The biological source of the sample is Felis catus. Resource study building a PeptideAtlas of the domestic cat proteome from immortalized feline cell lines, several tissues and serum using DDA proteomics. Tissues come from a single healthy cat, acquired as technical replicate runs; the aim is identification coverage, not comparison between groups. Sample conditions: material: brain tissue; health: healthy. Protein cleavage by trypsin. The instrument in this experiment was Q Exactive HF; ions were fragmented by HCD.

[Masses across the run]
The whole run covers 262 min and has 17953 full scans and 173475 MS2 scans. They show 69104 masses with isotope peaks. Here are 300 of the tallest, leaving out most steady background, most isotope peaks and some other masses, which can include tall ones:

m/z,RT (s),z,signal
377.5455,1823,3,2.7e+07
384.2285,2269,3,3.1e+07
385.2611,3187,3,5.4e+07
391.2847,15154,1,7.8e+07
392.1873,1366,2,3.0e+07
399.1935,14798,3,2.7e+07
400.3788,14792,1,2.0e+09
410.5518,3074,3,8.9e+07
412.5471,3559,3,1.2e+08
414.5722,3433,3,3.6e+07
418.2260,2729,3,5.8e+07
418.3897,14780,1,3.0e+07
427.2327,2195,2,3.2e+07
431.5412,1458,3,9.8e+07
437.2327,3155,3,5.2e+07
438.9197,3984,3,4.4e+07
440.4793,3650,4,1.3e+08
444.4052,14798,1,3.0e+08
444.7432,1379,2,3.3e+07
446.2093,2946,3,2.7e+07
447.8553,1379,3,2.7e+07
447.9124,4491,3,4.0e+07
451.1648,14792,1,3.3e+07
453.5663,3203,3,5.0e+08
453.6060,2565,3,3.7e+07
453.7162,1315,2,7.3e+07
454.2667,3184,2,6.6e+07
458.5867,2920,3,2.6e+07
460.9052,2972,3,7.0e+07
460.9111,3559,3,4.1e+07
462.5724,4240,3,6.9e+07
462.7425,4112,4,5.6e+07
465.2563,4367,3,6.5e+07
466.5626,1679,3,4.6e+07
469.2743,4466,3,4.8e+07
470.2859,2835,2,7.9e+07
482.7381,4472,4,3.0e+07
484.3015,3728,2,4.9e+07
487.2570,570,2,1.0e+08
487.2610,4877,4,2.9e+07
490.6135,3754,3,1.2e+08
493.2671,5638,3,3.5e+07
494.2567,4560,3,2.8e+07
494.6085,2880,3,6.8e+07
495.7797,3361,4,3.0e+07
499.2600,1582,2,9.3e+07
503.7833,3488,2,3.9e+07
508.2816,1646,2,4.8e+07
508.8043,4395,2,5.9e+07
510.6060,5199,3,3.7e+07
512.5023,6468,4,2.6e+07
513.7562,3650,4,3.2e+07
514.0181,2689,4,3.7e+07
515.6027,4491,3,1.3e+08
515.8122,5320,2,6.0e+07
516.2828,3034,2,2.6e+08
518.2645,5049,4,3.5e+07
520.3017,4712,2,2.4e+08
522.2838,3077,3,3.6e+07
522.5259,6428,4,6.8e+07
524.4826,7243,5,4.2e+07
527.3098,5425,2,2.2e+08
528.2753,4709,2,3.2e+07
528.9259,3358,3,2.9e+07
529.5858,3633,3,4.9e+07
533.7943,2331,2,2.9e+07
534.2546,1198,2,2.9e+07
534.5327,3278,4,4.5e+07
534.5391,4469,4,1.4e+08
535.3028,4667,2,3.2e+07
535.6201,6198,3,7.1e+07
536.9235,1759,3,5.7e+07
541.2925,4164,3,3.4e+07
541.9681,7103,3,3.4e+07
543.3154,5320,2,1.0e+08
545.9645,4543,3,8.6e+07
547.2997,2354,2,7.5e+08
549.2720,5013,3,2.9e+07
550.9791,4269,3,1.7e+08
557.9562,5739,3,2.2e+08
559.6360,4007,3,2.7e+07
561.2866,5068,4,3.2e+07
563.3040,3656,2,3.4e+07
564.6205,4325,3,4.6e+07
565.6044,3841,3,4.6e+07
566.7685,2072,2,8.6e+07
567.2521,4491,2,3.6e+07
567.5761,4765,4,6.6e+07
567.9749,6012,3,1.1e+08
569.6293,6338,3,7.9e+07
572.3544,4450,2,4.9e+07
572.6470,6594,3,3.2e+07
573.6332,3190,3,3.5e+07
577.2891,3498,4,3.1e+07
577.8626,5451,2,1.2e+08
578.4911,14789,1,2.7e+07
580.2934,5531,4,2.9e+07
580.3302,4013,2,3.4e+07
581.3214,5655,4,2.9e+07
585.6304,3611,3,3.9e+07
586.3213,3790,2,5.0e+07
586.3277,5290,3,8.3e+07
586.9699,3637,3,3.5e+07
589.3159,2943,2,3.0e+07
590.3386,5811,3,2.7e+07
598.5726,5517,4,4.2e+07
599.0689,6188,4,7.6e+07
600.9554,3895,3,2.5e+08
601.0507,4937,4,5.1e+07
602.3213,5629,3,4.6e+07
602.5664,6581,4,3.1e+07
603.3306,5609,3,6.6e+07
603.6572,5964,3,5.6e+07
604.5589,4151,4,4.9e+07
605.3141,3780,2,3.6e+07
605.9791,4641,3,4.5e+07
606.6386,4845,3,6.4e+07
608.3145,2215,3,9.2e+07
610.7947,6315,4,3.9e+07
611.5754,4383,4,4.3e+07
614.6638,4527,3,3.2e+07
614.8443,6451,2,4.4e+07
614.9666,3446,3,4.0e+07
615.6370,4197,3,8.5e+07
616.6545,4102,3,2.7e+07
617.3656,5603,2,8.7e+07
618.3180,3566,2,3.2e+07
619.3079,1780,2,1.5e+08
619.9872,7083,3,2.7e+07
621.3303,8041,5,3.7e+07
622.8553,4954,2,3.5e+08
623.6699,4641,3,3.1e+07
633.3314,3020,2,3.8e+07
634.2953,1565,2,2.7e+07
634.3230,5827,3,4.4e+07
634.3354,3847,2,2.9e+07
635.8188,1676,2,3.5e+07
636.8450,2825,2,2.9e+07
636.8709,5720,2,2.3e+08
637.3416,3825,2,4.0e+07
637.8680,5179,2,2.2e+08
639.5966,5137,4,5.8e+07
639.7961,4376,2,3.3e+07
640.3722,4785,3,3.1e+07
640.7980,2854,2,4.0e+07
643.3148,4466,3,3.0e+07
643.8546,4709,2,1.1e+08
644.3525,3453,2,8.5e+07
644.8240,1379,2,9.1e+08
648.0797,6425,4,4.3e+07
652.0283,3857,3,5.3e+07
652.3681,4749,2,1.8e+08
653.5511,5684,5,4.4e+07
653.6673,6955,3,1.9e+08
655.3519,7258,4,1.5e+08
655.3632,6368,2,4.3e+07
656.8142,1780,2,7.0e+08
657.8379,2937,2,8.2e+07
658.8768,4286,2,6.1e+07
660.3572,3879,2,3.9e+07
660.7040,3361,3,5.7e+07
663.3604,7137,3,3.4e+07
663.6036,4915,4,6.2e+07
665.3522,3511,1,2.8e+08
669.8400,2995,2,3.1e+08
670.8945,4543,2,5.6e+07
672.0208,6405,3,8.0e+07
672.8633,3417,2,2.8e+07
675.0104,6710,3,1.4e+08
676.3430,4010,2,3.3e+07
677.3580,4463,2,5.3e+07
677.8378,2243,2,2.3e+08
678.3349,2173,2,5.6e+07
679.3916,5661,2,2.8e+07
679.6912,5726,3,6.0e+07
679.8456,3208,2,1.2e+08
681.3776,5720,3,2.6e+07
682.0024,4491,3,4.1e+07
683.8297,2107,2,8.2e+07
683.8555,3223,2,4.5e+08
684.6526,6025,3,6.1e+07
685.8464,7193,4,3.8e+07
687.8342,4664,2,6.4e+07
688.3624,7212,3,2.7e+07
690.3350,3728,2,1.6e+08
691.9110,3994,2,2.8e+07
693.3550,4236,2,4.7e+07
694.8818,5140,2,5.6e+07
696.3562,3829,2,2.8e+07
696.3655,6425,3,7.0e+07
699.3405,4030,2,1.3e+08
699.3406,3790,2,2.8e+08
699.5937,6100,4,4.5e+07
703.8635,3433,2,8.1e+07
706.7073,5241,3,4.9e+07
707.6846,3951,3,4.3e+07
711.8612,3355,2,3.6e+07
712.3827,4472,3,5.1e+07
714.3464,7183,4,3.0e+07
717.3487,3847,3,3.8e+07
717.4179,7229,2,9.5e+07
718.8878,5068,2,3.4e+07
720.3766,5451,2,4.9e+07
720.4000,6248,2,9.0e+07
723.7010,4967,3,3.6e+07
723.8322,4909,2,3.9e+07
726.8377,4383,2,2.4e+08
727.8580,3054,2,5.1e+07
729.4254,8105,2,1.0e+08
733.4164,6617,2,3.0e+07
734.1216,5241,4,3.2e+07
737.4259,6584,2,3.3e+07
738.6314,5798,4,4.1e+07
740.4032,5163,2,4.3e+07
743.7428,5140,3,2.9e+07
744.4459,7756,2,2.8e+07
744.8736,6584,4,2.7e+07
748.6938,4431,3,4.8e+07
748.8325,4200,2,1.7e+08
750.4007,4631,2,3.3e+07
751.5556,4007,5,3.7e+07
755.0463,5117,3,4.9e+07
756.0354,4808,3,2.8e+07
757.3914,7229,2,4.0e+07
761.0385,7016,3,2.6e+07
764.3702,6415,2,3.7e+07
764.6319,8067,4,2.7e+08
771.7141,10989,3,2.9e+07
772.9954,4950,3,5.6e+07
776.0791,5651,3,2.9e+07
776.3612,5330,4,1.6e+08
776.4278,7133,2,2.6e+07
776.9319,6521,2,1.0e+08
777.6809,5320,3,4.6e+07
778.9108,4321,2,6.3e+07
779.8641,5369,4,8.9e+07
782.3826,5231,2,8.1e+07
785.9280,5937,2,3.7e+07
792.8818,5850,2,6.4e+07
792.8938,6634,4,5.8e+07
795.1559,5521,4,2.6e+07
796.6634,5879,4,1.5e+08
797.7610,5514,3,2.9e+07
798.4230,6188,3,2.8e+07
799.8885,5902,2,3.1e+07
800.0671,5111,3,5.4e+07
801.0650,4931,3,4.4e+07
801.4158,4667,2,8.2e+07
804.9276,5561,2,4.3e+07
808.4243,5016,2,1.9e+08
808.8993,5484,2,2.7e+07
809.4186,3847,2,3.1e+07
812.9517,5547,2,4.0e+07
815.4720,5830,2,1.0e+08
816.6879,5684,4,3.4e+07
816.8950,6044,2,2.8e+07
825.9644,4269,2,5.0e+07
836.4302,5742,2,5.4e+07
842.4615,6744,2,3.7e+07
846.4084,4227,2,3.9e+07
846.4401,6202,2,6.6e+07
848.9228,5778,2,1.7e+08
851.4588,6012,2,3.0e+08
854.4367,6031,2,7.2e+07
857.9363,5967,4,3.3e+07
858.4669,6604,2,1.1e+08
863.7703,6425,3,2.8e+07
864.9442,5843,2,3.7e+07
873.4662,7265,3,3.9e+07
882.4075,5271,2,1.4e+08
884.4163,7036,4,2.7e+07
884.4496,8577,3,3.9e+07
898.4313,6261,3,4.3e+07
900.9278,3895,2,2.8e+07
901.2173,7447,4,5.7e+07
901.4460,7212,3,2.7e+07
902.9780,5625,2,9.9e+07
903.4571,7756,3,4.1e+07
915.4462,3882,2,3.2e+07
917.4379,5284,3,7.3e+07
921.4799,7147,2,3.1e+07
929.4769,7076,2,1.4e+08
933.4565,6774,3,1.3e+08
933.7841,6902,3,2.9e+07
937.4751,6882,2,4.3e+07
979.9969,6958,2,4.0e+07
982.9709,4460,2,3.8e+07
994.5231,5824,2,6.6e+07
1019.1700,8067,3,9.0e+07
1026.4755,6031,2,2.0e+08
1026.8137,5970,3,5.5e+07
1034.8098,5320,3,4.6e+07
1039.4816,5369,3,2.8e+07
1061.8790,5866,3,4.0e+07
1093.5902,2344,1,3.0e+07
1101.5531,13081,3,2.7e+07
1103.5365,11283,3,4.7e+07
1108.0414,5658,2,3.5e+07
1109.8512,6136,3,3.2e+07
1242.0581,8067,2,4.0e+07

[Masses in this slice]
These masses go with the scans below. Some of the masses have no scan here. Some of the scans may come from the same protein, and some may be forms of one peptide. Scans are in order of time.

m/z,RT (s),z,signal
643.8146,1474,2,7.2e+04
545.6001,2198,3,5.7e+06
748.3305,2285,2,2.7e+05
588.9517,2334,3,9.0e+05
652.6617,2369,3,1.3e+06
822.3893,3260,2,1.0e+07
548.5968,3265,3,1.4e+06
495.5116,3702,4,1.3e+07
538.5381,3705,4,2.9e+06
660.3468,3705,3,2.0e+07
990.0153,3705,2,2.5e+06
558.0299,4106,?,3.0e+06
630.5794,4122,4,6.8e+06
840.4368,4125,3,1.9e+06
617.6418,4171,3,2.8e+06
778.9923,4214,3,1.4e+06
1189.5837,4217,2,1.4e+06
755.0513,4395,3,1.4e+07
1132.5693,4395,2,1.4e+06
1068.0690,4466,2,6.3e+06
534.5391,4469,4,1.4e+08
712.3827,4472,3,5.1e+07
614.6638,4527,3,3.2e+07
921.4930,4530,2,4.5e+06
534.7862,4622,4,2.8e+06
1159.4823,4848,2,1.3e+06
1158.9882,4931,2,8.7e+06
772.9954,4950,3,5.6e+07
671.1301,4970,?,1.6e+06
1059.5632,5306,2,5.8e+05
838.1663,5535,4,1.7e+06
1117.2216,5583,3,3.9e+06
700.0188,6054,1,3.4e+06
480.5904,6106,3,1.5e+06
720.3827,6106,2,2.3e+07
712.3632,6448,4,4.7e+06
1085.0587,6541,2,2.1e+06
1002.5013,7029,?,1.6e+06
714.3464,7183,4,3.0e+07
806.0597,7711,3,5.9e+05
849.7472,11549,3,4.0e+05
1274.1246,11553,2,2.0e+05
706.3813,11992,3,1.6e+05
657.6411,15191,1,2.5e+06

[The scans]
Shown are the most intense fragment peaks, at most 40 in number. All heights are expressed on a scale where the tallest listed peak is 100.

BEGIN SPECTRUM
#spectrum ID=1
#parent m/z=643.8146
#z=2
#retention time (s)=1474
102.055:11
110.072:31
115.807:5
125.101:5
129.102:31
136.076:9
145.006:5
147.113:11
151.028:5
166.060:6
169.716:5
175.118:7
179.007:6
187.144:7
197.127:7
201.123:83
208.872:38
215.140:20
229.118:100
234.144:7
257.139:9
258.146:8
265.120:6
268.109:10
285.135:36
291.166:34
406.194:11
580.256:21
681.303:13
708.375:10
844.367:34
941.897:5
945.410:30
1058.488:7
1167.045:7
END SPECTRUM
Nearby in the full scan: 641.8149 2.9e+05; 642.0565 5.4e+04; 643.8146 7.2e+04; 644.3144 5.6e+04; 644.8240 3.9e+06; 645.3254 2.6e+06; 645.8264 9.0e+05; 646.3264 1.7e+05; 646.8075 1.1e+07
Peak annotations: b2 229.118, a2 201.123, y3 291.166, y8 844.367, y1-H2O 129.102, y9 945.410, y6 580.256, internal IT 215.140, y7 681.303, y1 147.113, immonium E 102.055, y4 406.194, immonium Y 136.076, internal IT-CO 187.144, internal IT-H2O 197.127, y10 1058.488, y2 234.144, internal TY 265.120
Match: VEITYTSSDGSK 0.99

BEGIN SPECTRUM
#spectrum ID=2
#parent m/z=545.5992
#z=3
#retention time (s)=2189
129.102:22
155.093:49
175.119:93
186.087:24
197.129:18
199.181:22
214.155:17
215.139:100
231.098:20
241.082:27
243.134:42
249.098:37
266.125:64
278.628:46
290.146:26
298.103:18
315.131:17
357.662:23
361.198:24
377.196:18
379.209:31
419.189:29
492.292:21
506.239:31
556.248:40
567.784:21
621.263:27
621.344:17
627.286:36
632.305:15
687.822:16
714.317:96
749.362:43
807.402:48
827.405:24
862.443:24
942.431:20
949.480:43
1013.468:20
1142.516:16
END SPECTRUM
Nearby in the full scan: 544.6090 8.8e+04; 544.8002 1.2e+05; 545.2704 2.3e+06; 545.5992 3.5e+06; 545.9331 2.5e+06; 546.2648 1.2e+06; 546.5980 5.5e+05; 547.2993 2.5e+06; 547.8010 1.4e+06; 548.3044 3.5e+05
Peak annotations: a2 215.139, y1 175.119, y6 749.362, y8 949.480, b2 243.134, y4 506.239, y5 621.263, y7 862.443, y10 2+ 567.784, y3 377.196, internal EGQ 315.131, y12-H2O 2+ 687.822, y11 2+ 632.305
Match: LEEEGQSLKDEMAR 0.99
Further peaks fit a co-eluting peptide: HQLLEADISAHEDR (3+), giving b2 266.125, y2 290.146, b3 379.209, y3 419.189, b4 492.292, y4 556.248, y5 627.286, y6 714.317, b7 807.402, y7 827.405, y8 942.431, y9 1013.468

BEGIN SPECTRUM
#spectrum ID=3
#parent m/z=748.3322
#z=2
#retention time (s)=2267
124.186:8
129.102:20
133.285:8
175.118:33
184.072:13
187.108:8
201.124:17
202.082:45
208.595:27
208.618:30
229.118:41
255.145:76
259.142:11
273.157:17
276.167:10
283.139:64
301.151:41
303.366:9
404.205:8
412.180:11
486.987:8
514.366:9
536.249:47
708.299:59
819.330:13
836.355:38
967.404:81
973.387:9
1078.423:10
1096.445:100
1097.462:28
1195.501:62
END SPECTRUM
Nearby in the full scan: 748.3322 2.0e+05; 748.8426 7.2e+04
Peak annotations: y9 1096.445, y8 967.404, b4-H2O 283.139, y10 1195.501, y6 708.299, y4 536.249, b3 202.082, b4 301.151, internal VE 229.118, y7 836.355, y1 175.118, a4 273.157, internal VE-CO 201.124, y7-NH3 819.330, b3-H2O 184.072, y2-NH3 259.142, y2 276.167, y9-H2O 1078.423, internal SV 187.108
Match: GGSVVEMQGDEMTR 0.99

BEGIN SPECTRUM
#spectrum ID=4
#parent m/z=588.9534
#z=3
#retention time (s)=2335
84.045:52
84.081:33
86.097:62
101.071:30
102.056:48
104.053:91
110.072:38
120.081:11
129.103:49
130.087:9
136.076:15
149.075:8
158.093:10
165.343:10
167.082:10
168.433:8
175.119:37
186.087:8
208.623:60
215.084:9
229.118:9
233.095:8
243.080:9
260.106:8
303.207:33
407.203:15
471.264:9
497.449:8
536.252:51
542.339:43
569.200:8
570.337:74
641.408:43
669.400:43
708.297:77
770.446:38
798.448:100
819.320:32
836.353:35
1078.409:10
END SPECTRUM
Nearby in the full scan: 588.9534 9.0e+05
Against scan 3, the neutral mass is about 269.19 Da heavier. Recurring here: that scan's y1, y4, y6 and y7. Moved by the same mass: scan 3's b3 to 471.264 (b5 here), b4 to 570.337 (b6 here).
Peak annotations: b8 798.448, immonium M 104.053, y6 708.297, b6 570.337, immonium L/I 86.097, immonium E-H2O 84.045, y4 536.252, immonium E 102.056, b7 669.400, a6 542.339, a7 641.408, a8 770.446, y1 175.119, y7 836.353, y7-NH3 819.320, immonium Q 101.071, y3 407.203, y1-NH3 158.093, y9-H2O 1078.409, b5 471.264, internal MT-H2O 215.084, internal VE 229.118, internal MQ 260.106, internal QG 186.087, internal MT 233.095
Match: IRGGSVVEMQGDEMTR 0.99

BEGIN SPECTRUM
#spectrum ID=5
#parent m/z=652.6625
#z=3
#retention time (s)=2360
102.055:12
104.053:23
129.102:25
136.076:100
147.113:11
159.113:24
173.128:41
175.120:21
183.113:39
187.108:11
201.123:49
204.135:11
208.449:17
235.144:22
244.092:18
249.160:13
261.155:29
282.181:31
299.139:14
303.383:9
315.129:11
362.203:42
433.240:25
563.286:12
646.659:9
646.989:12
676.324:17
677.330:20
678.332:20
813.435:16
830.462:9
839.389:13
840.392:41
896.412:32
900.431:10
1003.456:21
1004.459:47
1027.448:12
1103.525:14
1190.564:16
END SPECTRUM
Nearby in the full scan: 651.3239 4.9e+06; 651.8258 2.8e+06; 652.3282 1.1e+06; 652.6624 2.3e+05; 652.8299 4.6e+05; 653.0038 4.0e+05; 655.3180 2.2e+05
Peak annotations: immonium Y 136.076, b8 896.412, immonium M 104.053, y1 175.120, y9-NH3 813.435, precursor-NH3 3+ 646.989, immonium E 102.055, b9 1027.448, y18 2+ 900.431, y9 830.462, precursor-H2O 3+ 646.659
Match: RSYVSSSEMVGGGLASGRR 0.90
Further peaks fit a co-eluting peptide: ISVYYNEATGGK (2+), giving y1 147.113, b2 201.123, y2 204.135, y3 261.155, y4 362.203, y5 433.240, y7 676.324, y8 839.389

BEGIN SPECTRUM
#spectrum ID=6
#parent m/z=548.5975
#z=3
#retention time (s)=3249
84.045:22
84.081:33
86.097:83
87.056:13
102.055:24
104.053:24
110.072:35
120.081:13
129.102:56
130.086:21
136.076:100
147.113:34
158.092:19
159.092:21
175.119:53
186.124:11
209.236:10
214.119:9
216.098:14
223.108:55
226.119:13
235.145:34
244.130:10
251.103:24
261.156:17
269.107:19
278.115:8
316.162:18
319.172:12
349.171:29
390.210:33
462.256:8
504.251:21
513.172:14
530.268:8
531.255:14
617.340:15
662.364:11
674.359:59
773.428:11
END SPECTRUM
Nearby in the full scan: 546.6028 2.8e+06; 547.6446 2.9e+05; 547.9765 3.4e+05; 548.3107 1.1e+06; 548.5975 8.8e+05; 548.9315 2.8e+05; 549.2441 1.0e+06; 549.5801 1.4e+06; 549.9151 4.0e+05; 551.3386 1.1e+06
Peak annotations: immonium Y 136.076, immonium L/I 86.097, y8 674.359, a2 223.108, y1 175.119, y4 390.210, immonium E 102.055, b2 251.103, immonium M 104.053, immonium E-H2O 84.045, y1-NH3 158.092, y7 617.340, internal ASG 216.098, y3 319.172, y9 773.428, internal VGG 214.119
Match: SYVSSSEMVGGGLASGR 0.90

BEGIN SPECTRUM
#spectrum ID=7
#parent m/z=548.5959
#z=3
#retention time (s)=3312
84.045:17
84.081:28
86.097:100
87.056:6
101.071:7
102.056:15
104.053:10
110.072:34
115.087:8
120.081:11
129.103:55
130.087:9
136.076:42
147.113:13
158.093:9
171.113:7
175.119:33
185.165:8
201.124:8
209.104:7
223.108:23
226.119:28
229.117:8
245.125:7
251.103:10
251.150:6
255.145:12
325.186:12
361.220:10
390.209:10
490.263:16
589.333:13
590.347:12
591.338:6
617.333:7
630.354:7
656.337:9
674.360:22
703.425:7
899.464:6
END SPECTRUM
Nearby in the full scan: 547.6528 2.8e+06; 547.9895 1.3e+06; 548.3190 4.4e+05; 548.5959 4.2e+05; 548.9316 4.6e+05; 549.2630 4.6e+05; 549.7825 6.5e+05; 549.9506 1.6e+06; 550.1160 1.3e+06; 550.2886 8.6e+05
The same precursor as scan 6. Shared peaks include scan 6's b2, y1, y4, y7 and y8.
Peak annotations: immonium L/I 86.097, immonium Y 136.076, y1 175.119, a2 223.108, y8 674.360, immonium E-H2O 84.045, immonium E 102.056, b2 251.103, immonium M 104.053, y4 390.209, y1-NH3 158.093, internal GL 171.113, y7 617.333
Match: SYVSSSEMVGGGLASGR 0.90

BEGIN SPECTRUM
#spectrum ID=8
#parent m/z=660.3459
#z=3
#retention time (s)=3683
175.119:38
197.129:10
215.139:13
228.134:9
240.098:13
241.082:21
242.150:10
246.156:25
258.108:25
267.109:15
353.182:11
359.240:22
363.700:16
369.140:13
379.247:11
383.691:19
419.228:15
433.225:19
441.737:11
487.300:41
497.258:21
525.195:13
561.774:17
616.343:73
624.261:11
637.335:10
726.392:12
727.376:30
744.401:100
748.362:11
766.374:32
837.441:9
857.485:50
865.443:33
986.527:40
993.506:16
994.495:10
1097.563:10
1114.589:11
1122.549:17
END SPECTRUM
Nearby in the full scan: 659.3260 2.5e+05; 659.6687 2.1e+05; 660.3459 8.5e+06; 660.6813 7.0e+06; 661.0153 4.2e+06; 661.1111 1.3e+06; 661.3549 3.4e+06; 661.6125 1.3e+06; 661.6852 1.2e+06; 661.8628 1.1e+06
Peak annotations: y6 744.401, y5 616.343, y7 857.485, y4 487.300, y8 986.527, y1 175.119, b7 865.443, b6 766.374, y6-NH3 727.376, y2 246.156, internal QE 258.108, y3 359.240, b8 2+ 497.258, b6 2+ 383.691, b7 2+ 433.225, b9 2+ 561.774, b9 1122.549, y6-H2O 2+ 363.700, b8 993.506, internal HE 267.109, internal QE-H2O 240.098, internal HEEE 525.195, y6-H2O 726.392, b3 379.247, b6-H2O 748.362, y9 1114.589, y9-NH3 1097.563, internal LQ 242.150, b5 637.335, internal VQ 228.134
Match: KIHEEEVQELQEQLAR 0.99

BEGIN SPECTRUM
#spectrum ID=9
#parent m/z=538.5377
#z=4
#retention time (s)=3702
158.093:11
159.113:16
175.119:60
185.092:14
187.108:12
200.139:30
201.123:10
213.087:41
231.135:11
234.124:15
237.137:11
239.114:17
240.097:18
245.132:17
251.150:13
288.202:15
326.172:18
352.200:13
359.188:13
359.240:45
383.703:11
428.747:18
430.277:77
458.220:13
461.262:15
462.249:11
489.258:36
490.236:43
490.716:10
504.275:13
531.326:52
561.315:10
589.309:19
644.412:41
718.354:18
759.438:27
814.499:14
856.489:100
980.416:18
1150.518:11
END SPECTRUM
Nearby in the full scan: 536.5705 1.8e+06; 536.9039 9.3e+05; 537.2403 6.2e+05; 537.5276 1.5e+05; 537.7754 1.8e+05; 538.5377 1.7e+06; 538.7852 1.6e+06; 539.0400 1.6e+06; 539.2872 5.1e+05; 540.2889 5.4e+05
Peak annotations: y8 856.489, y4 430.277, y1 175.119, y5 531.326, y3 359.240, b4-NH3 490.236, internal PD 213.087, y6 644.412, b4-H2O 489.258, internal AK 200.139, y7 759.438, b5-NH3 589.309, b6-NH3 718.354, b8-NH3 980.416, y8 2+ 428.747, internal PDL 326.172, b2-NH3 240.097, b4-H2O 2+ 245.132, b2-H2O 239.114, y2 288.202, internal PD-CO 185.092, internal IH 251.150, b6-H2O 2+ 359.188, b3-H2O 352.200, b10-NH3 1150.518, internal HV 237.137, y1-NH3 158.093, b8-NH3 2+ 490.716
Match: QQIHVEM(+15.99)DVAKPDLTAALR 0.90

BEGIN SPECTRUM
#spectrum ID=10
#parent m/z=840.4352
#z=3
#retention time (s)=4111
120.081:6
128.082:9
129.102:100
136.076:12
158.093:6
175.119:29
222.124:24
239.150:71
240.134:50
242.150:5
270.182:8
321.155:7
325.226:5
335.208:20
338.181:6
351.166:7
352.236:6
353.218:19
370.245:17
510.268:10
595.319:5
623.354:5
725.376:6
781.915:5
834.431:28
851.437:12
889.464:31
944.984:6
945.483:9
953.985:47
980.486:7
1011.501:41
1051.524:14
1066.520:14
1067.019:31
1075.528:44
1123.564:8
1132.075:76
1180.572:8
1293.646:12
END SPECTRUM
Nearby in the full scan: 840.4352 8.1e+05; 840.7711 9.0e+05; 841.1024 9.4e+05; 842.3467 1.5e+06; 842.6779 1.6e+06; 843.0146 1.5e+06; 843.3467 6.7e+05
Peak annotations: y19 2+ 1132.075, b2-H2O 239.150, b2-NH3 240.134, y16 2+ 953.985, y18 2+ 1075.528, y17 2+ 1011.501, y18-NH3 2+ 1067.019, y15 2+ 889.464, y1 175.119, precursor-H2O 3+ 834.431, b3-NH3 353.218, b3 370.245, y9 1051.524, y18-H2O 2+ 1066.520, immonium Y 136.076, y11 1293.646, y7 851.437, y4 510.268, y16-H2O 2+ iso1 945.483, y19-NH3 2+ 1123.564, y2-NH3 321.155, y8 980.486, b2-H2O 2+ 120.081, y12 2+ 725.376, y2 338.181, y1-NH3 158.093, y16-H2O 2+ 944.984, b3-H2O 352.236, y5 623.354, internal LQ 242.150, b5-H2O 595.319, y13 2+ 781.915
Match: QKLQDETNLRLEAENNLATYR 0.99

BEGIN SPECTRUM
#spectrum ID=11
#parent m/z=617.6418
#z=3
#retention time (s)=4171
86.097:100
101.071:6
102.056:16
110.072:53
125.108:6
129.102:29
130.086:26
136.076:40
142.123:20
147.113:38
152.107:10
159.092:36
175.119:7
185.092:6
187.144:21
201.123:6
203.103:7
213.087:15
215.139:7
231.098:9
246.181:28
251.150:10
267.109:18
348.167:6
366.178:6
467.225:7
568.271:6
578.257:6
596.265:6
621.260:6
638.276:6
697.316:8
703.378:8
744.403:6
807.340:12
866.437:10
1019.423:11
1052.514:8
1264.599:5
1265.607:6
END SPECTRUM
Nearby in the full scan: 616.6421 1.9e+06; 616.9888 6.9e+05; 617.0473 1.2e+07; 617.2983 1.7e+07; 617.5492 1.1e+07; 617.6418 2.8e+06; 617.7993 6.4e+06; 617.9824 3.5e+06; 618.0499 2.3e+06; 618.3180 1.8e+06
Against scan 8, the neutral mass is about 128.11 Da lighter. Recurring here: that scan's y1 and y6. Moved by the same mass: scan 8's b6 to 638.276 (b5 here).
Peak annotations: immonium L/I 86.097, immonium H 110.072, immonium E 102.056, b2 251.150, y1 175.119, y6 744.403, b5 638.276, immonium Q 101.071
Match: IHEEEVQELQEQLAR 0.90

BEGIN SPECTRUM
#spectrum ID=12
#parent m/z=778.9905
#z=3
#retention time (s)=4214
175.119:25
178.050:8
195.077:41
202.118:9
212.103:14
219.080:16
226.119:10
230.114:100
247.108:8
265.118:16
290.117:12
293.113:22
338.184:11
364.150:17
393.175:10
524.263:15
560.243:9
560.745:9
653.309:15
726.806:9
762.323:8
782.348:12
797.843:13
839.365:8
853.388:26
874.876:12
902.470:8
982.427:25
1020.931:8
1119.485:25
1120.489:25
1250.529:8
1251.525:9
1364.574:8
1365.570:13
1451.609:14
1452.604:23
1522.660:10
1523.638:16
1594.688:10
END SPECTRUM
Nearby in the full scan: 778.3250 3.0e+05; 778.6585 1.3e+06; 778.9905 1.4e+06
Peak annotations: b2 230.114, y6 853.388, y8 iso1 1120.489, y8 1119.485, y7 982.427, y1 175.119, y11 1452.604, internal YE 293.113, internal YEA 364.150, internal AM(+15.99) 219.080, internal YE-CO 265.118, y12 1523.638, y3 524.263, y4 653.309, b2-H2O 212.103, y13 2+ 797.843, y10 1365.570, internal AM(+15.99)A 290.117, y5 782.348, y2 338.184, b3 393.175, y13 1594.688, y9 iso1 1251.525, y11 2+ 726.806, y8 2+ iso1 560.745, a2 202.118, y8 2+ 560.243, y9 1250.529, y12 2+ 762.323
Match: TQYEAM(+15.99)AASN(+0.98)MHEAEEWYR picked at isotope +1 0.85; or something unlisted 0.15

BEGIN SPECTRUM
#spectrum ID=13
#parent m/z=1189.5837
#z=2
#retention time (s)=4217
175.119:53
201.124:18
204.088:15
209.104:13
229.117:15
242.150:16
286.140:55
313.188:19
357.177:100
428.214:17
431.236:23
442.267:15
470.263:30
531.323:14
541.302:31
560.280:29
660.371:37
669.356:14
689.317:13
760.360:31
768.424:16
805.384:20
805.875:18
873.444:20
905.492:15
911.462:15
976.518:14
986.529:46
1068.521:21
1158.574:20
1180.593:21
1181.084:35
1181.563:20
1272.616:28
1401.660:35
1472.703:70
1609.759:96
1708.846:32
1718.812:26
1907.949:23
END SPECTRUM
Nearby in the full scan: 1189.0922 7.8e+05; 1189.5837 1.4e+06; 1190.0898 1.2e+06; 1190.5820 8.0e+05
Peak annotations: y1 175.119, y6 660.371, precursor-NH3 2+ 1181.084, b15 1718.812, y19 2+ 1068.521, precursor-H2O 2+ 1180.593, y16 2+ 911.462, y5 531.323
Match: LEAENNLATYRQEADEATLAR 0.90

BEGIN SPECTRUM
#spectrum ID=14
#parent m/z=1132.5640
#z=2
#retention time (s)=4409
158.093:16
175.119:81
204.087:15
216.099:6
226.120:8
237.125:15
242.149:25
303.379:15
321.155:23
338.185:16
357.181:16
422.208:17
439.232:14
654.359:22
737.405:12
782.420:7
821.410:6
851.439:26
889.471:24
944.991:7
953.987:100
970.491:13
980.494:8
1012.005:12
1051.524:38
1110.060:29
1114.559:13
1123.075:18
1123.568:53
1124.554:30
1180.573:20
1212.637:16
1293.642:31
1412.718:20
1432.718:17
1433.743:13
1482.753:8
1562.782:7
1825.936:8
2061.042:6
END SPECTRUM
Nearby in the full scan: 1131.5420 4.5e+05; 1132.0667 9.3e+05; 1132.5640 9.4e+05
Peak annotations: y16 2+ 953.987, y1 175.119, precursor-NH3 2+ 1123.568, y9 1051.524, y11 1293.642, y7 851.439, b2 242.149, y15 2+ 889.471, y2-NH3 321.155, y10 1180.573, b12 1412.718, precursor-H2O 2+ 1123.075, y3-NH3 422.208, y12-NH3 1432.718, y1-NH3 158.093, y2 338.185, b3 357.181, b10 1212.637, y3 439.232, b8 970.491, y6 737.405, y8 980.494, y16-H2O 2+ 944.991, internal TN 216.099
Match: LQDETNLRLEAENNLATYR picked at isotope +1 0.99

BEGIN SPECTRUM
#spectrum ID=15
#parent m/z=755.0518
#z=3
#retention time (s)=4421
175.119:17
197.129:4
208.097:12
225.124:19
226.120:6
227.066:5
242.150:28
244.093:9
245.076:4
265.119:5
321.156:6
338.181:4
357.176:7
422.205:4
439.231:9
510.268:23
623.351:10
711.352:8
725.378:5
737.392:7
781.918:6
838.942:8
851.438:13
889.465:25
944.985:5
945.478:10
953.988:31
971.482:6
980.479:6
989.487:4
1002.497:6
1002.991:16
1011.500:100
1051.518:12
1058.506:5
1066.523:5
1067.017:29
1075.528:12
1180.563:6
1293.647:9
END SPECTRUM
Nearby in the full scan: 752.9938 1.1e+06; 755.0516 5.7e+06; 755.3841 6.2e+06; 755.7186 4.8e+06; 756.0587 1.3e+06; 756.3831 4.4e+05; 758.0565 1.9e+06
Against scan 10, this peptide measures about 256.15 Da lighter. The peaks in common include scan 10's y9, y11, y12 2+, y13 2+, y15 2+, y16 2+, y17 2+ and y18 2+.
Peak annotations: y17 2+ 1011.500, y16 2+ 953.988, y18-NH3 2+ 1067.017, b2 242.150, y15 2+ 889.465, y4 510.268, b2-NH3 225.124, y1 175.119, y17-NH3 2+ 1002.991, y7 851.438, y18 2+ 1075.528, y9 1051.518, y16-NH3 2+ 945.478, y5 623.351, internal QD 244.093, y11 1293.647, y3 439.231, y14 2+ 838.942, y6 737.392, b3 357.176, y13 2+ 781.918, y8 980.479, y17-H2O 2+ 1002.497, y10 1180.563, y2-NH3 321.156, y16-H2O 2+ 944.985, internal DE-H2O 227.066, y18-H2O 2+ 1066.523, y12 2+ 725.378, internal TY 265.119, internal DE 245.076, y2 338.181, y3-NH3 422.205
Match: LQDETNLRLEAENNLATYR 0.99

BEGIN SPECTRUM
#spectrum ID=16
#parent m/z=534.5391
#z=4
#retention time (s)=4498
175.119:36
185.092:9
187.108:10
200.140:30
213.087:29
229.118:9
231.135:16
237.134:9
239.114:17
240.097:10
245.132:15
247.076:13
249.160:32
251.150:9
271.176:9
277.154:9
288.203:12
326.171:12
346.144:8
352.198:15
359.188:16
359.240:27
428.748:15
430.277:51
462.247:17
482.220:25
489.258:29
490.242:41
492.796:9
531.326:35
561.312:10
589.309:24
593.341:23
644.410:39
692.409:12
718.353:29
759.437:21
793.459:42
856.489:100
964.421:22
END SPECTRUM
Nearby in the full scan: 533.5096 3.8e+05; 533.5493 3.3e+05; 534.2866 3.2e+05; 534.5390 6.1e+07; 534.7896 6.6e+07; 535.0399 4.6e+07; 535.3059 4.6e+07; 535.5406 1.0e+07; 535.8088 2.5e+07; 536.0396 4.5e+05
Relative to scan 9, this peptide measures about 15.99 Da lighter. Recurring here: scan 9's y2, y3, y4, y5, y6, y7, y8 and y8 2+.
Peak annotations: y8 856.489, y4 430.277, b4-NH3 490.242, y6 644.410, y1 175.119, y5 531.326, internal AK 200.140, b6-NH3 718.353, b4-H2O 489.258, internal PD 213.087, y3 359.240, b8-H2O 2+ 482.220, y16 3+ 589.309, b8-NH3 964.421, y7 759.437, b2-H2O 239.114, b6-H2O 2+ 359.188, b3-H2O 352.198, b4-H2O 2+ 245.132, y8 2+ 428.748, internal MD 247.076, y2 288.203, internal PDL 326.171, b2-NH3 240.097, internal PD-CO 185.092, y9 2+ 492.796, y2-NH3 271.176, internal IH 251.150, internal HV 237.134, internal VE 229.118, internal MDV 346.144
Match: QQIHVEMDVAKPDLTAALR 0.99

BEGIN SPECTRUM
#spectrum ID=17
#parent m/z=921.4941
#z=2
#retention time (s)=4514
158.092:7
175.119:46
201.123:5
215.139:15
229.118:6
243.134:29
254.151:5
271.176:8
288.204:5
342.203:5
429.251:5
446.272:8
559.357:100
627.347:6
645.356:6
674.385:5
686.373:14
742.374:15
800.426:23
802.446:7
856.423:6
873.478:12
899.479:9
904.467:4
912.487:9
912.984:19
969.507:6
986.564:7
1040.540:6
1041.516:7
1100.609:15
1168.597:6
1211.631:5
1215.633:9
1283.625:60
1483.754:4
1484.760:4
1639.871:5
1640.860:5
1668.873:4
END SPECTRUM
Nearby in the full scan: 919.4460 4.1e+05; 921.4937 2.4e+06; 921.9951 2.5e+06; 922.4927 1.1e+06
Peak annotations: y5 559.357, b11 1283.625, y1 175.119, b2 243.134, y14 2+ 800.426, precursor-NH3 2+ 912.984, a2 215.139, y10 1100.609, b6 742.374, y12 2+ 686.373, y8 873.478, precursor-H2O 2+ 912.487, y11 1215.633, y2-NH3 271.176, y4 446.272, y7 802.446, y1-NH3 158.092, y9 986.564, b9 1040.540, b5 627.347, b8 969.507, b7 856.423, internal EV 229.118, b10 1168.597, y2 288.204, y6 674.385, internal EV-CO 201.123, y4-NH3 429.251, b3 342.203, y13-NH3 iso1 1484.760, y13-NH3 1483.754
Match: LEVERDNLAQDLGTLR 0.99

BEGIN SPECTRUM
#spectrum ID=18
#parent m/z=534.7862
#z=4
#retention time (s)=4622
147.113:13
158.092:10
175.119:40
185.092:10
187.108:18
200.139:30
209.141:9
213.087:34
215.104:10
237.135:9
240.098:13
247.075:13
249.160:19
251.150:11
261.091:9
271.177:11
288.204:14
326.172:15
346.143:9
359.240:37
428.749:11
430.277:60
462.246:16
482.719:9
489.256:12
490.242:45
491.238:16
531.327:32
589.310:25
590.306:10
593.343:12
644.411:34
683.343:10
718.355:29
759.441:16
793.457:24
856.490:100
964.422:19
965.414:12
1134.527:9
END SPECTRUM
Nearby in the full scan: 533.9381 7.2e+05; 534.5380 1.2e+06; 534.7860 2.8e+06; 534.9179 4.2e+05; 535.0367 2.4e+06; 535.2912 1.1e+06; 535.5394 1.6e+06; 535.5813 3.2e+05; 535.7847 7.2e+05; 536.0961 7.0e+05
Peak annotations: y8 856.490, y4 430.277, b4-NH3 490.242, y1 175.119, y3 359.240, y6 644.411, internal PD 213.087, y5 531.327, internal AK 200.139, b6-NH3 718.355, y16 3+ 589.310, b8-NH3 964.422, internal DV-CO 187.108, y7 759.441, internal PDL 326.172, y2 288.204, internal MD 247.075, b2-NH3 240.098, b4-H2O 489.256, y2-NH3 271.177, y8 2+ 428.749, internal IH 251.150, internal PD-CO 185.092, internal DV 215.104, y1-NH3 158.092, internal HV-CO 209.141, b8-NH3 2+ 482.719, b10-NH3 1134.527, internal HV 237.135, internal MDV 346.143, internal EM 261.091
Match: QQIHVEMDVAKPDLTAALR picked at isotope +1 0.70; or Q(+0.98)QIHVEMDVAKPDLTAALR 0.10; or something unlisted 0.20
A deamidated peptide is hard to tell from a heavier isotope of the unmodified one.

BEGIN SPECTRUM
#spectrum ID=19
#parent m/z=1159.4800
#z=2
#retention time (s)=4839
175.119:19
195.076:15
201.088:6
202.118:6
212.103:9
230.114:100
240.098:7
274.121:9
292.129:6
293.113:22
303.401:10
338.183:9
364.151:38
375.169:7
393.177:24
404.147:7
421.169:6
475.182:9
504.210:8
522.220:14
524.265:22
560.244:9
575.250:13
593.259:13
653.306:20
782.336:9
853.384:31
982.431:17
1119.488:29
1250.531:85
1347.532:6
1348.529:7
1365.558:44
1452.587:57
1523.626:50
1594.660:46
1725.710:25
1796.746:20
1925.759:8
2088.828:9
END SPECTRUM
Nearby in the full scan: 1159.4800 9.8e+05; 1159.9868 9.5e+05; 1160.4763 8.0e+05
Peak annotations: b2 230.114, y9 1250.531, y11 1452.587, y12 1523.626, y13 1594.660, y10 1365.558, internal YEA 364.151, y6 853.384, y8 1119.488, y14 1725.710, b3 393.177, y3 524.265, internal YE 293.113, y4 653.306, y15 1796.746, y1 175.119, y7 982.431, b4 522.220, b5 593.259, b5-H2O 575.250, y2 338.183, b2-H2O 212.103, internal AMA 274.121, y17 2088.828, b4-H2O 504.210, b3-H2O 375.169, y10-NH3 1348.529, internal QY 292.129, internal EA 201.088, y10-H2O 1347.532, internal QYE 421.169, a2 202.118
Match: TQYEAMAASN(+0.98)MHEAEEWYR 0.99

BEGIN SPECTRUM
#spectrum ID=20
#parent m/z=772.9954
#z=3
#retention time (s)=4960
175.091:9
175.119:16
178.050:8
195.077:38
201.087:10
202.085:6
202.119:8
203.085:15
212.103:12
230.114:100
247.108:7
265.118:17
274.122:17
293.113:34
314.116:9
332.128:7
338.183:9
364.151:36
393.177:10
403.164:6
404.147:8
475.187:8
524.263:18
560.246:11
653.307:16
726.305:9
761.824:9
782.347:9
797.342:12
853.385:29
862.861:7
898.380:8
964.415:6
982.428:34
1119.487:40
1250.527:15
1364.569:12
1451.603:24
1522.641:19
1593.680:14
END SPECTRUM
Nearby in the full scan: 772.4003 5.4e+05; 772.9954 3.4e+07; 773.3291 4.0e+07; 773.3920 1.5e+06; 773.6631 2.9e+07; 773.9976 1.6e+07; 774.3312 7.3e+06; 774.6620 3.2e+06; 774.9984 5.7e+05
Relative to scan 19, this peptide measures about 0.98 Da lighter. Recurring here: scan 19's y1, y2, y3, y4, y6, y7, y8 and y9. Shifted by that mass: that scan's y10 to 1364.569, y11 to 1451.603, y12 to 1522.641, y13 to 1593.680.
Peak annotations: b2 230.114, y8 1119.487, internal YEA 364.151, internal YE 293.113, y7 982.428, y6 853.385, y11 1451.603, y12 1522.641, y3 524.263, internal YE-CO 265.118, internal AMA 274.122, y1 175.119, y4 653.307, internal AM 203.085, y9 1250.527, y13 1593.680, y10 1364.569, b2-H2O 212.103, y13 2+ 797.342, y8 2+ 560.246, b3 393.177, internal EA 201.087, y5 782.347, y12 2+ 761.824, y2 338.183, internal EAM-H2O 314.116, internal AM-CO 175.091, y11 2+ 726.305, a2 202.119, y15 2+ 898.380, y14 2+ 862.861, internal EAM 332.128, y7-H2O 964.415, internal SN 202.085, internal EAMA 403.164
Match: TQYEAMAASNMHEAEEWYR 0.99

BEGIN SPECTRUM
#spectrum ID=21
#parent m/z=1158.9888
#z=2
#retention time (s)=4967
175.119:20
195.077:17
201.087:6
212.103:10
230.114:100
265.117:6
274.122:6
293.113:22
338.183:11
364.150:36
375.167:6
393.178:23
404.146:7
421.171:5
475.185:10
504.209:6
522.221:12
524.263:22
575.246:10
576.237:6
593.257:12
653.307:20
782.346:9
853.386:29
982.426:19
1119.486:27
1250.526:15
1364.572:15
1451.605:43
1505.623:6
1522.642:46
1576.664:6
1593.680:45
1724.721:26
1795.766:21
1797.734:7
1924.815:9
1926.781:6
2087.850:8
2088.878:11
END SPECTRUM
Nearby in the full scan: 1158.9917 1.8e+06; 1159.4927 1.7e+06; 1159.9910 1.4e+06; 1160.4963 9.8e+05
Same neutral mass as scan 20, at another charge and at about the same time. Shared peaks include scan 20's y6, y7, y8, y9, y10, y11, y12 and y13.
Peak annotations: b2 230.114, y12 1522.642, y13 1593.680, y11 1451.605, internal YEA 364.150, y6 853.386, y8 1119.486, y14 1724.721, b3 393.178, y3 524.263, internal YE 293.113, y15 1795.766, y1 175.119, y4 653.307, y7 982.426, y9 1250.526, y10 1364.572, b5 593.257, b4 522.221, y2 338.183, b2-H2O 212.103, b5-H2O 575.246, y5 782.346, y16 1924.815, y17 2087.850, b4-H2O 504.209, y13-NH3 1576.664, internal AMA 274.122, internal EA 201.087, b5-NH3 576.237, b3-H2O 375.167, internal YE-CO 265.117, y12-NH3 1505.623, internal QYE 421.171
Match: TQYEAMAASNMHEAEEWYR 0.99

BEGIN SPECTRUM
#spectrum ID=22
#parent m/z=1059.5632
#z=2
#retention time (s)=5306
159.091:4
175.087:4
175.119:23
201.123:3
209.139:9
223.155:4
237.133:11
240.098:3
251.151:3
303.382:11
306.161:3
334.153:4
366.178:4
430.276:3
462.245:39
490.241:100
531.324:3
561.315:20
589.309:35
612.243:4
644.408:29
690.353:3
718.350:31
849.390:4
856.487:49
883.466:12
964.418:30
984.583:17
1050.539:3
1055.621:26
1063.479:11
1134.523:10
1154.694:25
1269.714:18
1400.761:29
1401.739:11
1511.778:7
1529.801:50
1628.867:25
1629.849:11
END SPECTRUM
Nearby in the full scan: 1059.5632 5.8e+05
Against scan 16, the neutral mass is about 17.02 Da lighter. Shared peaks include that scan's y1, y4, y5, y6 and y8.
Peak annotations: b4 490.241, y14 1529.801, y8 856.487, a4 462.245, b5 589.309, b6 718.350, b8 964.418, y13 1400.761, y6 644.408, y10 1055.621, y11 1154.694, y15 1628.867, y1 175.119, a5 561.315, y12 1269.714, y9 984.583, y16 2+ 883.466, b9 1063.479, internal HV 237.133, b10 1134.523, internal HV-CO 209.139, y14-H2O 1511.778, b7 849.390, internal IH-CO 223.155, internal HVE 366.178, b2 240.098, internal IH 251.151, y5 531.324, precursor-H2O 2+ 1050.539, a6 690.353, y4 430.276
Match: (-17.03)-QQIHVEMDVAKPDLTAALR 0.99

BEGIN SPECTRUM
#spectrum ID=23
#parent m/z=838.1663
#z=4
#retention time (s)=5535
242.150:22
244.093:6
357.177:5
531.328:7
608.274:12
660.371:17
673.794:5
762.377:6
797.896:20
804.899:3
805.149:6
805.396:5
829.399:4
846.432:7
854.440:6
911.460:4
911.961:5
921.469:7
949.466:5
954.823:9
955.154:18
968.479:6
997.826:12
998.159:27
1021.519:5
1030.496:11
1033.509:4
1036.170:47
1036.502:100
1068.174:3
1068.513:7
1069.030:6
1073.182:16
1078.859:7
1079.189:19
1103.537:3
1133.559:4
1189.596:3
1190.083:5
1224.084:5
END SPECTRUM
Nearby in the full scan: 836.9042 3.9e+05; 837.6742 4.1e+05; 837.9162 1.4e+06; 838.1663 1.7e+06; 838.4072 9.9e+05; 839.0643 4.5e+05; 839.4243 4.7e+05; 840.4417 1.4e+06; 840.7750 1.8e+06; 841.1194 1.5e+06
Peak annotations: b18-NH3 2+ 1036.502, y27 3+ 1036.170, y26 3+ iso1 998.159, b2 242.150, y14 2+ 797.896, y28 3+ iso1 1079.189, y25 3+ iso1 955.154, y6 660.371, y26 3+ 997.826, y25 3+ 954.823, y28 3+ 1078.859, y19 2+ 1068.513, y5 531.328, y8 846.432, y15 2+ 854.440, internal QD 244.093, y13 2+ 762.377, y17 2+ 968.479, y16 2+ iso1 911.961, b3 357.177, y16 2+ 911.460, y8-NH3 829.399, y10 1103.537, y21 2+ 1189.596
Match: LQDETNLRLEAENNLATYRQEADEATLAR picked at isotope +2 0.55; or LQDETN(+0.98)LRLEAENNLATYRQEADEATLAR picked at isotope +1 0.35; or LQDETNLRLEAEN(+0.98)NLATYRQEADEATLAR picked at isotope +1 0.05
A deamidated peptide is hard to tell from a heavier isotope of the unmodified one.

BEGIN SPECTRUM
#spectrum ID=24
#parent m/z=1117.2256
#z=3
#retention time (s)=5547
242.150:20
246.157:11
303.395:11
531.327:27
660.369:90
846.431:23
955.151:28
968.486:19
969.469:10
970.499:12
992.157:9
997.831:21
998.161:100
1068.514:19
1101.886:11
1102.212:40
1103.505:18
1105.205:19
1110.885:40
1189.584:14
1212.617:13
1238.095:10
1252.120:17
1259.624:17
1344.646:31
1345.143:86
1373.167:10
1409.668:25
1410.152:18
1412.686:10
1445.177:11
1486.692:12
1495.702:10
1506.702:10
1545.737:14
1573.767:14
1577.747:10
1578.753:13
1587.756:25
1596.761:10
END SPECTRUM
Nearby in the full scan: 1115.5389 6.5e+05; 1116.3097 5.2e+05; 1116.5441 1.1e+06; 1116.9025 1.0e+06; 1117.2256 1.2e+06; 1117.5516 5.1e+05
Peak annotations: y26 3+ iso1 998.161, y6 660.369, b23 2+ iso1 1345.143, precursor-NH3 3+ 1110.885, b23 2+ 1344.646, y5 531.327, y8 846.431, y26 3+ 997.831, b2 242.150, y19 2+ 1068.514, y17 2+ 968.486, y11 1259.624, y21 2+ 1189.584, b10 1212.617, b28-NH3 2+ 1578.753, b26-NH3 2+ 1486.692, b8 970.499, y2 246.157, y14-NH3 1577.747, y13-NH3 1506.702, b12 1412.686
Match: LQDETNLRLEAENNLATYRQEADEATLAR picked at isotope +2 0.85; or something unlisted 0.15

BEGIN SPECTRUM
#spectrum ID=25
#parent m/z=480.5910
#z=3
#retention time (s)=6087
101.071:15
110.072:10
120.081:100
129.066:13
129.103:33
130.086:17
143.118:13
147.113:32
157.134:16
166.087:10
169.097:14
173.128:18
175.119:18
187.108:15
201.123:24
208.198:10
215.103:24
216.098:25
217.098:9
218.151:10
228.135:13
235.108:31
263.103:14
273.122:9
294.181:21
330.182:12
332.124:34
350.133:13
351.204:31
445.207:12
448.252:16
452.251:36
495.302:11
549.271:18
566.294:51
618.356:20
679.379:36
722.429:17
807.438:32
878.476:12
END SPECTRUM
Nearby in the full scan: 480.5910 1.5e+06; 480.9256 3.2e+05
Peak annotations: immonium F 120.081, y5 566.294, y6 679.379, y4 452.251, internal DFS-H2O 332.124, y1-H2O 129.103, y8 807.438, y1 147.113, internal FS 235.108, y3 351.204, internal NT 216.098, b2 215.103, internal SL 201.123, y2 294.181, y5-NH3 549.271, internal SL-CO 173.128, y1-NH3 130.086, internal AG-CO 101.071, a2 187.108, internal DF 263.103, internal DFS 350.133, internal LN 228.135, internal AG 129.066, y9 878.476, internal NTG 273.122, internal FS-H2O 217.098
Match: VDFSLAGALNTGFK 0.99

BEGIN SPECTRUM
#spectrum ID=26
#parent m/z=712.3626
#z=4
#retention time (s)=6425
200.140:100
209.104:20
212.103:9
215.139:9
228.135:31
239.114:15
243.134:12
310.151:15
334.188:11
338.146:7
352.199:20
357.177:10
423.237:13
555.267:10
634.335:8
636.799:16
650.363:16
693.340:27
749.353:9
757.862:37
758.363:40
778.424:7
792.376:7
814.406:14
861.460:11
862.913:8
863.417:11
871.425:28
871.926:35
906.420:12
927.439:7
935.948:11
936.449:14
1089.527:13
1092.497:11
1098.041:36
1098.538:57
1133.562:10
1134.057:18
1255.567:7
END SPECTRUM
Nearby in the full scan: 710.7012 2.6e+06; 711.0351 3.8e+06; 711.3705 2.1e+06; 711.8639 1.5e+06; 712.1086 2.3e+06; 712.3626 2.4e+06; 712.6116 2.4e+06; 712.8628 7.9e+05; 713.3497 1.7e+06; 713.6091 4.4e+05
Peak annotations: a2 200.140, y17 2+ iso1 1098.538, y11 2+ iso1 758.363, y11 2+ 757.862, y17 2+ 1098.041, y13 2+ iso1 871.926, b2 228.135, y13 2+ 871.425, y10 2+ 693.340, internal HA 209.104, internal ITH 352.199, y18 2+ iso1 1134.057, b6 650.363, y9 2+ 636.799, internal TH 239.114, internal THA 310.151, y14 2+ iso1 936.449, y12 2+ 814.406, internal ITHA 423.237, y17-NH3 2+ 1089.527, internal LE 243.134, y7-NH3 906.420, y13-NH3 2+ iso1 863.417, b8 861.460, y8-NH3 1092.497, y14 2+ 935.948, internal ITH-H2O 334.188, y18 2+ 1133.562, internal NLE 357.177, y8 2+ 555.267, internal IT 215.139, internal PN 212.103, y11-NH3 2+ 749.353, y13-NH3 2+ 862.913, y14-NH3 2+ 927.439, y9-NH3 1255.567, y6-NH3 792.376
Match: NIITHAPNLENIELYWNSYNNRR picked at isotope +2 0.95

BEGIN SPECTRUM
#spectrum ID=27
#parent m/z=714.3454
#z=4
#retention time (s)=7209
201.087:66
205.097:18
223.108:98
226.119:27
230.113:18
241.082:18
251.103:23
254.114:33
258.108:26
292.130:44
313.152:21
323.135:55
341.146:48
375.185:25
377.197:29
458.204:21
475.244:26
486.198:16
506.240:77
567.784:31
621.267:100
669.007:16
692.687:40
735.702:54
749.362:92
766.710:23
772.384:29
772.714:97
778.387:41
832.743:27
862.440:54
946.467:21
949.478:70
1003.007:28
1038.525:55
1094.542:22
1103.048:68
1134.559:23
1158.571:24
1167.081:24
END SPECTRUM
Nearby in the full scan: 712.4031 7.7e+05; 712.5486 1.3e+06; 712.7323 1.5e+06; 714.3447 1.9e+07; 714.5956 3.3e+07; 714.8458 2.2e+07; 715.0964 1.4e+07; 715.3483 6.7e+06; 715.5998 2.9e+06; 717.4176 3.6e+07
Compared with scan 2, the neutral mass is about 1219.58 Da heavier. The peaks in common include scan 2's y3, y4, y5, y6, y7, y8 and y10 2+.
Peak annotations: y5 621.267, internal SY-CO 223.108, y6 749.362, y4 506.240, y8 949.478, y19 2+ 1103.048, b2 201.087, y18 2+ 1038.525, y19 3+ 735.702, y7 862.440, b4-H2O 341.146, internal YQ 292.130, y20 3+ 778.387, y18 3+ 692.687, b3-H2O 254.114, y10 2+ 567.784, y3 377.197, y17 2+ 1003.007, y21 3+ 832.743, internal QE 258.108, y8 2+ 475.244, y6 2+ 375.185, y20-NH3 2+ 1158.571, y20 2+ 1167.081, y10 1134.559, internal SY 251.103, y19-NH3 2+ 1094.542, y16 2+ 946.467, internal AAS 230.113, y17 3+ 669.007
Match: EAASYQEALTRLEEEGQSLKDEMAR 0.99

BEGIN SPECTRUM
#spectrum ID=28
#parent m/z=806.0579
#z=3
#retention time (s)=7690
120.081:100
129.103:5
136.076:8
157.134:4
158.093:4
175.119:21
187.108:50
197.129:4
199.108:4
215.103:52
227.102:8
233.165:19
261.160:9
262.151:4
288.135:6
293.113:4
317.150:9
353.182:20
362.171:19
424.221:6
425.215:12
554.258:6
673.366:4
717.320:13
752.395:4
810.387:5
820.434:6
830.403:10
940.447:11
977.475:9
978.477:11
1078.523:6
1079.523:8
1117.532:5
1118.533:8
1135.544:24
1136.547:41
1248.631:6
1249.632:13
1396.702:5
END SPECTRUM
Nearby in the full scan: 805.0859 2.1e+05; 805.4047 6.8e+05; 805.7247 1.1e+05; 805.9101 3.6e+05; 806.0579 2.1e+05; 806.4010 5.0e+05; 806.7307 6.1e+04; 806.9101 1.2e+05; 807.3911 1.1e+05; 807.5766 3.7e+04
Peak annotations: y1 175.119, b3 353.182, y16 2+ 940.447, y7-H2O 830.403, b4 424.221, y13 2+ 752.395, a2 197.129, y1-NH3 158.093
Match: (-17.03)-QLQALTC(+57.02)DLESLRGTNESLER 0.90
Further peaks fit a co-eluting peptide: DVFLGTFLYEYSR (2+), giving b2 215.103, y2 262.151, b3 362.171, y3 425.215, y4 554.258, y5 717.320, y7 977.475, y8 1078.523, y9 1135.544, y10 1248.631

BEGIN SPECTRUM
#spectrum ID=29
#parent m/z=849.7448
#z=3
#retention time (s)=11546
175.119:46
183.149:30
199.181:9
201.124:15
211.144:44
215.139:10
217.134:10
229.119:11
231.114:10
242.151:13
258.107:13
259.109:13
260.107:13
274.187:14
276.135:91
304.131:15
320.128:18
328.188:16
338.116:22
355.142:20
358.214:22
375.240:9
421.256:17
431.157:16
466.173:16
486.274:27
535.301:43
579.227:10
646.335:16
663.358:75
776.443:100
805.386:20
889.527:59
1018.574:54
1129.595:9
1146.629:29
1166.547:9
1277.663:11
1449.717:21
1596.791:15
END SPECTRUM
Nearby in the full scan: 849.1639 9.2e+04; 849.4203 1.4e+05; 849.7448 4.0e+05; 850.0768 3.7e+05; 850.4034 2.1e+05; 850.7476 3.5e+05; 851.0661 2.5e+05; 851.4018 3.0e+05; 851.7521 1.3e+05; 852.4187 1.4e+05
Peak annotations: y6 776.443, internal FQ 276.135, y5 663.358, y7 889.527, y8 1018.574, y1 175.119, internal PL 211.144, y4 535.301, internal PL-CO 183.149, y9 1146.629, internal FQPL 486.274, b3 338.116, internal PLF 358.214, y12 1449.717, y3 421.256, y5-NH3 646.335, b4 466.173, y13 1596.791, y2 274.187, internal IQ 242.151, internal QE 258.107, internal MQ 260.107, y10 1277.663, y9-NH3 1129.595
Match: SCFQPLFQFGDMQEIIQNFVR 0.99

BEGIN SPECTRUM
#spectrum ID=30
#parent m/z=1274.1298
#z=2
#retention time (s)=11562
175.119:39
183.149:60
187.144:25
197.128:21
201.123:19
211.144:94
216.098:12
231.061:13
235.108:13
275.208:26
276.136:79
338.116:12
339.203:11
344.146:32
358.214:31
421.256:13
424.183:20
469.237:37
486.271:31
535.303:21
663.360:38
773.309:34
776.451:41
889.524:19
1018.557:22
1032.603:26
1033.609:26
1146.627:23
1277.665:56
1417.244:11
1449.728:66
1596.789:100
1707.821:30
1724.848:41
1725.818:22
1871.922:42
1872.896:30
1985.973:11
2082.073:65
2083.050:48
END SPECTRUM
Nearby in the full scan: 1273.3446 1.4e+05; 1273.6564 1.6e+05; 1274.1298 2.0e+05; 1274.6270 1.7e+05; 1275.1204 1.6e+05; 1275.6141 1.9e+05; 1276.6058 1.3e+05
The same neutral mass as scan 29, in a different charge state and at about the same time. Recurring here: that scan's y5, y6, y7, y8, y9, y10, y12 and y13.
Peak annotations: y13 1596.789, internal PL 211.144, internal FQ 276.136, y12 1449.728, y17 2082.073, internal PL-CO 183.149, y10 1277.665, y15 1871.922, y14 1724.848, y6 776.451, y1 175.119, y5 663.360, internal FQPL 486.271, internal PLF 358.214, y14-NH3 1707.821, y9 1146.627, y8 1018.557, y4 535.303, y7 889.524, y3 421.256, b3 338.116, internal QPL 339.203
Match: SCFQPLFQFGDMQEIIQNFVR 0.98

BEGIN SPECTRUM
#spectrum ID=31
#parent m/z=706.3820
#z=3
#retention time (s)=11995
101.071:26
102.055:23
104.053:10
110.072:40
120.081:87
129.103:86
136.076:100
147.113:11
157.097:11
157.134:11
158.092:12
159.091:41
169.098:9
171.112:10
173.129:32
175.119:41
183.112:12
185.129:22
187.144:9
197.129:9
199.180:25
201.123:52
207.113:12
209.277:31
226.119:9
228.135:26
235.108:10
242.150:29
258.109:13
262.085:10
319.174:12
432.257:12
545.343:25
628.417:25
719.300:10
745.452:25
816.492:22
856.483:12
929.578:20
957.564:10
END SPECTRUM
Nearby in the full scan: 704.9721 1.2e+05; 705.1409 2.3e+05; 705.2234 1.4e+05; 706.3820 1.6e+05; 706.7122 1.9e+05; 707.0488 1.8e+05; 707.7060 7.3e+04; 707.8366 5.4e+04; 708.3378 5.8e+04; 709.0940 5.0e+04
Peak annotations: y1 175.119, immonium Q 101.071, y5 545.343, y7 745.452, immonium E 102.055, y8 816.492, y9 929.578, y4 432.257, y1-NH3 158.092, y3 319.174, b2 262.085, b6 719.300
Match: C(+57.02)TVQTEIQEVIASILLSGR 0.99

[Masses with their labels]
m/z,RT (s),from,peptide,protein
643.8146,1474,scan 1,VEITYTSSDGSK,IDH1
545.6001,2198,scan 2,LEEEGQSLKDEMAR,GFAP
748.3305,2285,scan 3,GGSVVEMQGDEMTR,IDH1
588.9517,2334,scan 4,IRGGSVVEMQGDEMTR,IDH1
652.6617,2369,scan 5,RSYVSSSEMVGGGLASGRR,GFAP
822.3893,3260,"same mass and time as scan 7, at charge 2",SYVSSSEMVGGGLASGR,GFAP
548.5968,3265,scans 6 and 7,SYVSSSEMVGGGLASGR,GFAP
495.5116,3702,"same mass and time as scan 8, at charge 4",KIHEEEVQELQEQLAR,GFAP
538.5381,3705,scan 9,QQIHVEM(+15.99)DVAKPDLTAALR,GFAP
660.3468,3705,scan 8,KIHEEEVQELQEQLAR,GFAP
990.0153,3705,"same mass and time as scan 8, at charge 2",KIHEEEVQELQEQLAR,GFAP
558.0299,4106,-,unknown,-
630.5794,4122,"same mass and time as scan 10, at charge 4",QKLQDETNLRLEAENNLATYR,GFAP
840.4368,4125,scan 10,QKLQDETNLRLEAENNLATYR,GFAP
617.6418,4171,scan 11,IHEEEVQELQEQLAR,GFAP
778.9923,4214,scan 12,TQYEAM(+15.99)AASN(+0.98)MHEAEEWYR picked at isotope +1,GFAP
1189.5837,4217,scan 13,LEAENNLATYRQEADEATLAR,GFAP
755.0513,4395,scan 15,LQDETNLRLEAENNLATYR,GFAP
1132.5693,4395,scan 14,LQDETNLRLEAENNLATYR picked at isotope +1,GFAP
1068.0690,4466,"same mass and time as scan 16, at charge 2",QQIHVEMDVAKPDLTAALR,GFAP
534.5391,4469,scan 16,QQIHVEMDVAKPDLTAALR,GFAP
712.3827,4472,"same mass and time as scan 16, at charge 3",QQIHVEMDVAKPDLTAALR,GFAP
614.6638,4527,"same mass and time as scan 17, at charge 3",LEVERDNLAQDLGTLR,GFAP
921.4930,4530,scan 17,LEVERDNLAQDLGTLR,GFAP
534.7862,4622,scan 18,QQIHVEMDVAKPDLTAALR picked at isotope +1 (uncertain),"GFAP, if the peptide is right"
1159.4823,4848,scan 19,TQYEAMAASN(+0.98)MHEAEEWYR,GFAP
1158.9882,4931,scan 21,TQYEAMAASNMHEAEEWYR,GFAP
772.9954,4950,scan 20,TQYEAMAASNMHEAEEWYR,GFAP
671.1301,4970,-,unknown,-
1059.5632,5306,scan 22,(-17.03)-QQIHVEMDVAKPDLTAALR,GFAP
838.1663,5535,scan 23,LQDETNLRLEAENNLATYRQEADEATLAR picked at isotope +2 (uncertain),GFAP
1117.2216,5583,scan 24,LQDETNLRLEAENNLATYRQEADEATLAR picked at isotope +2,GFAP
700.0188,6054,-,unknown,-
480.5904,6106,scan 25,VDFSLAGALNTGFK,GFAP
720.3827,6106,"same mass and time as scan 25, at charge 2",VDFSLAGALNTGFK,GFAP
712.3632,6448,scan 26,NIITHAPNLENIELYWNSYNNRR picked at isotope +2,NDRG2
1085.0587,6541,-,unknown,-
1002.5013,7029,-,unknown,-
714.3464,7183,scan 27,EAASYQEALTRLEEEGQSLKDEMAR,GFAP
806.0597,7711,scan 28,(-17.03)-QLQALTC(+57.02)DLESLRGTNESLER,GFAP
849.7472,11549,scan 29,SCFQPLFQFGDMQEIIQNFVR,NDRG2
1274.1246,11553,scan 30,SCFQPLFQFGDMQEIIQNFVR,NDRG2
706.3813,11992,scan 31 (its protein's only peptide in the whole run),C(+57.02)TVQTEIQEVIASILLSGR,PTK2B (rests on one peptide)
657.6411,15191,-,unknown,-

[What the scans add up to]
- Scans 1, 3 and 4: 3 peptides of Isocitrate dehydrogenase [NADP] (IDH1, A0ABI7YFB6). These scans cover residues 5-20 and 152-163 of its 425 residues.
- Scans 2, 5, 6, 7, 8, 9, 10, 11, 12, 13, 14, 15, 16, 17, 19, 20, 21, 22, 23, 24, 25, 27 and 28: 15 peptides of Glial fibrillary acidic protein (GFAP, A0ABI7WV05). These scans cover residues 12-30, 50-63, 137-183, 202-236, 240-258, 288-308 and 320-344 of its 472 residues. Scan 18 may belong here too.
- Scans 26, 29 and 30: 2 peptides of NDRG family member 2 (NDRG2, A0ABI7Y0K3). These scans cover residues 97-117 and 239-261 of its 419 residues.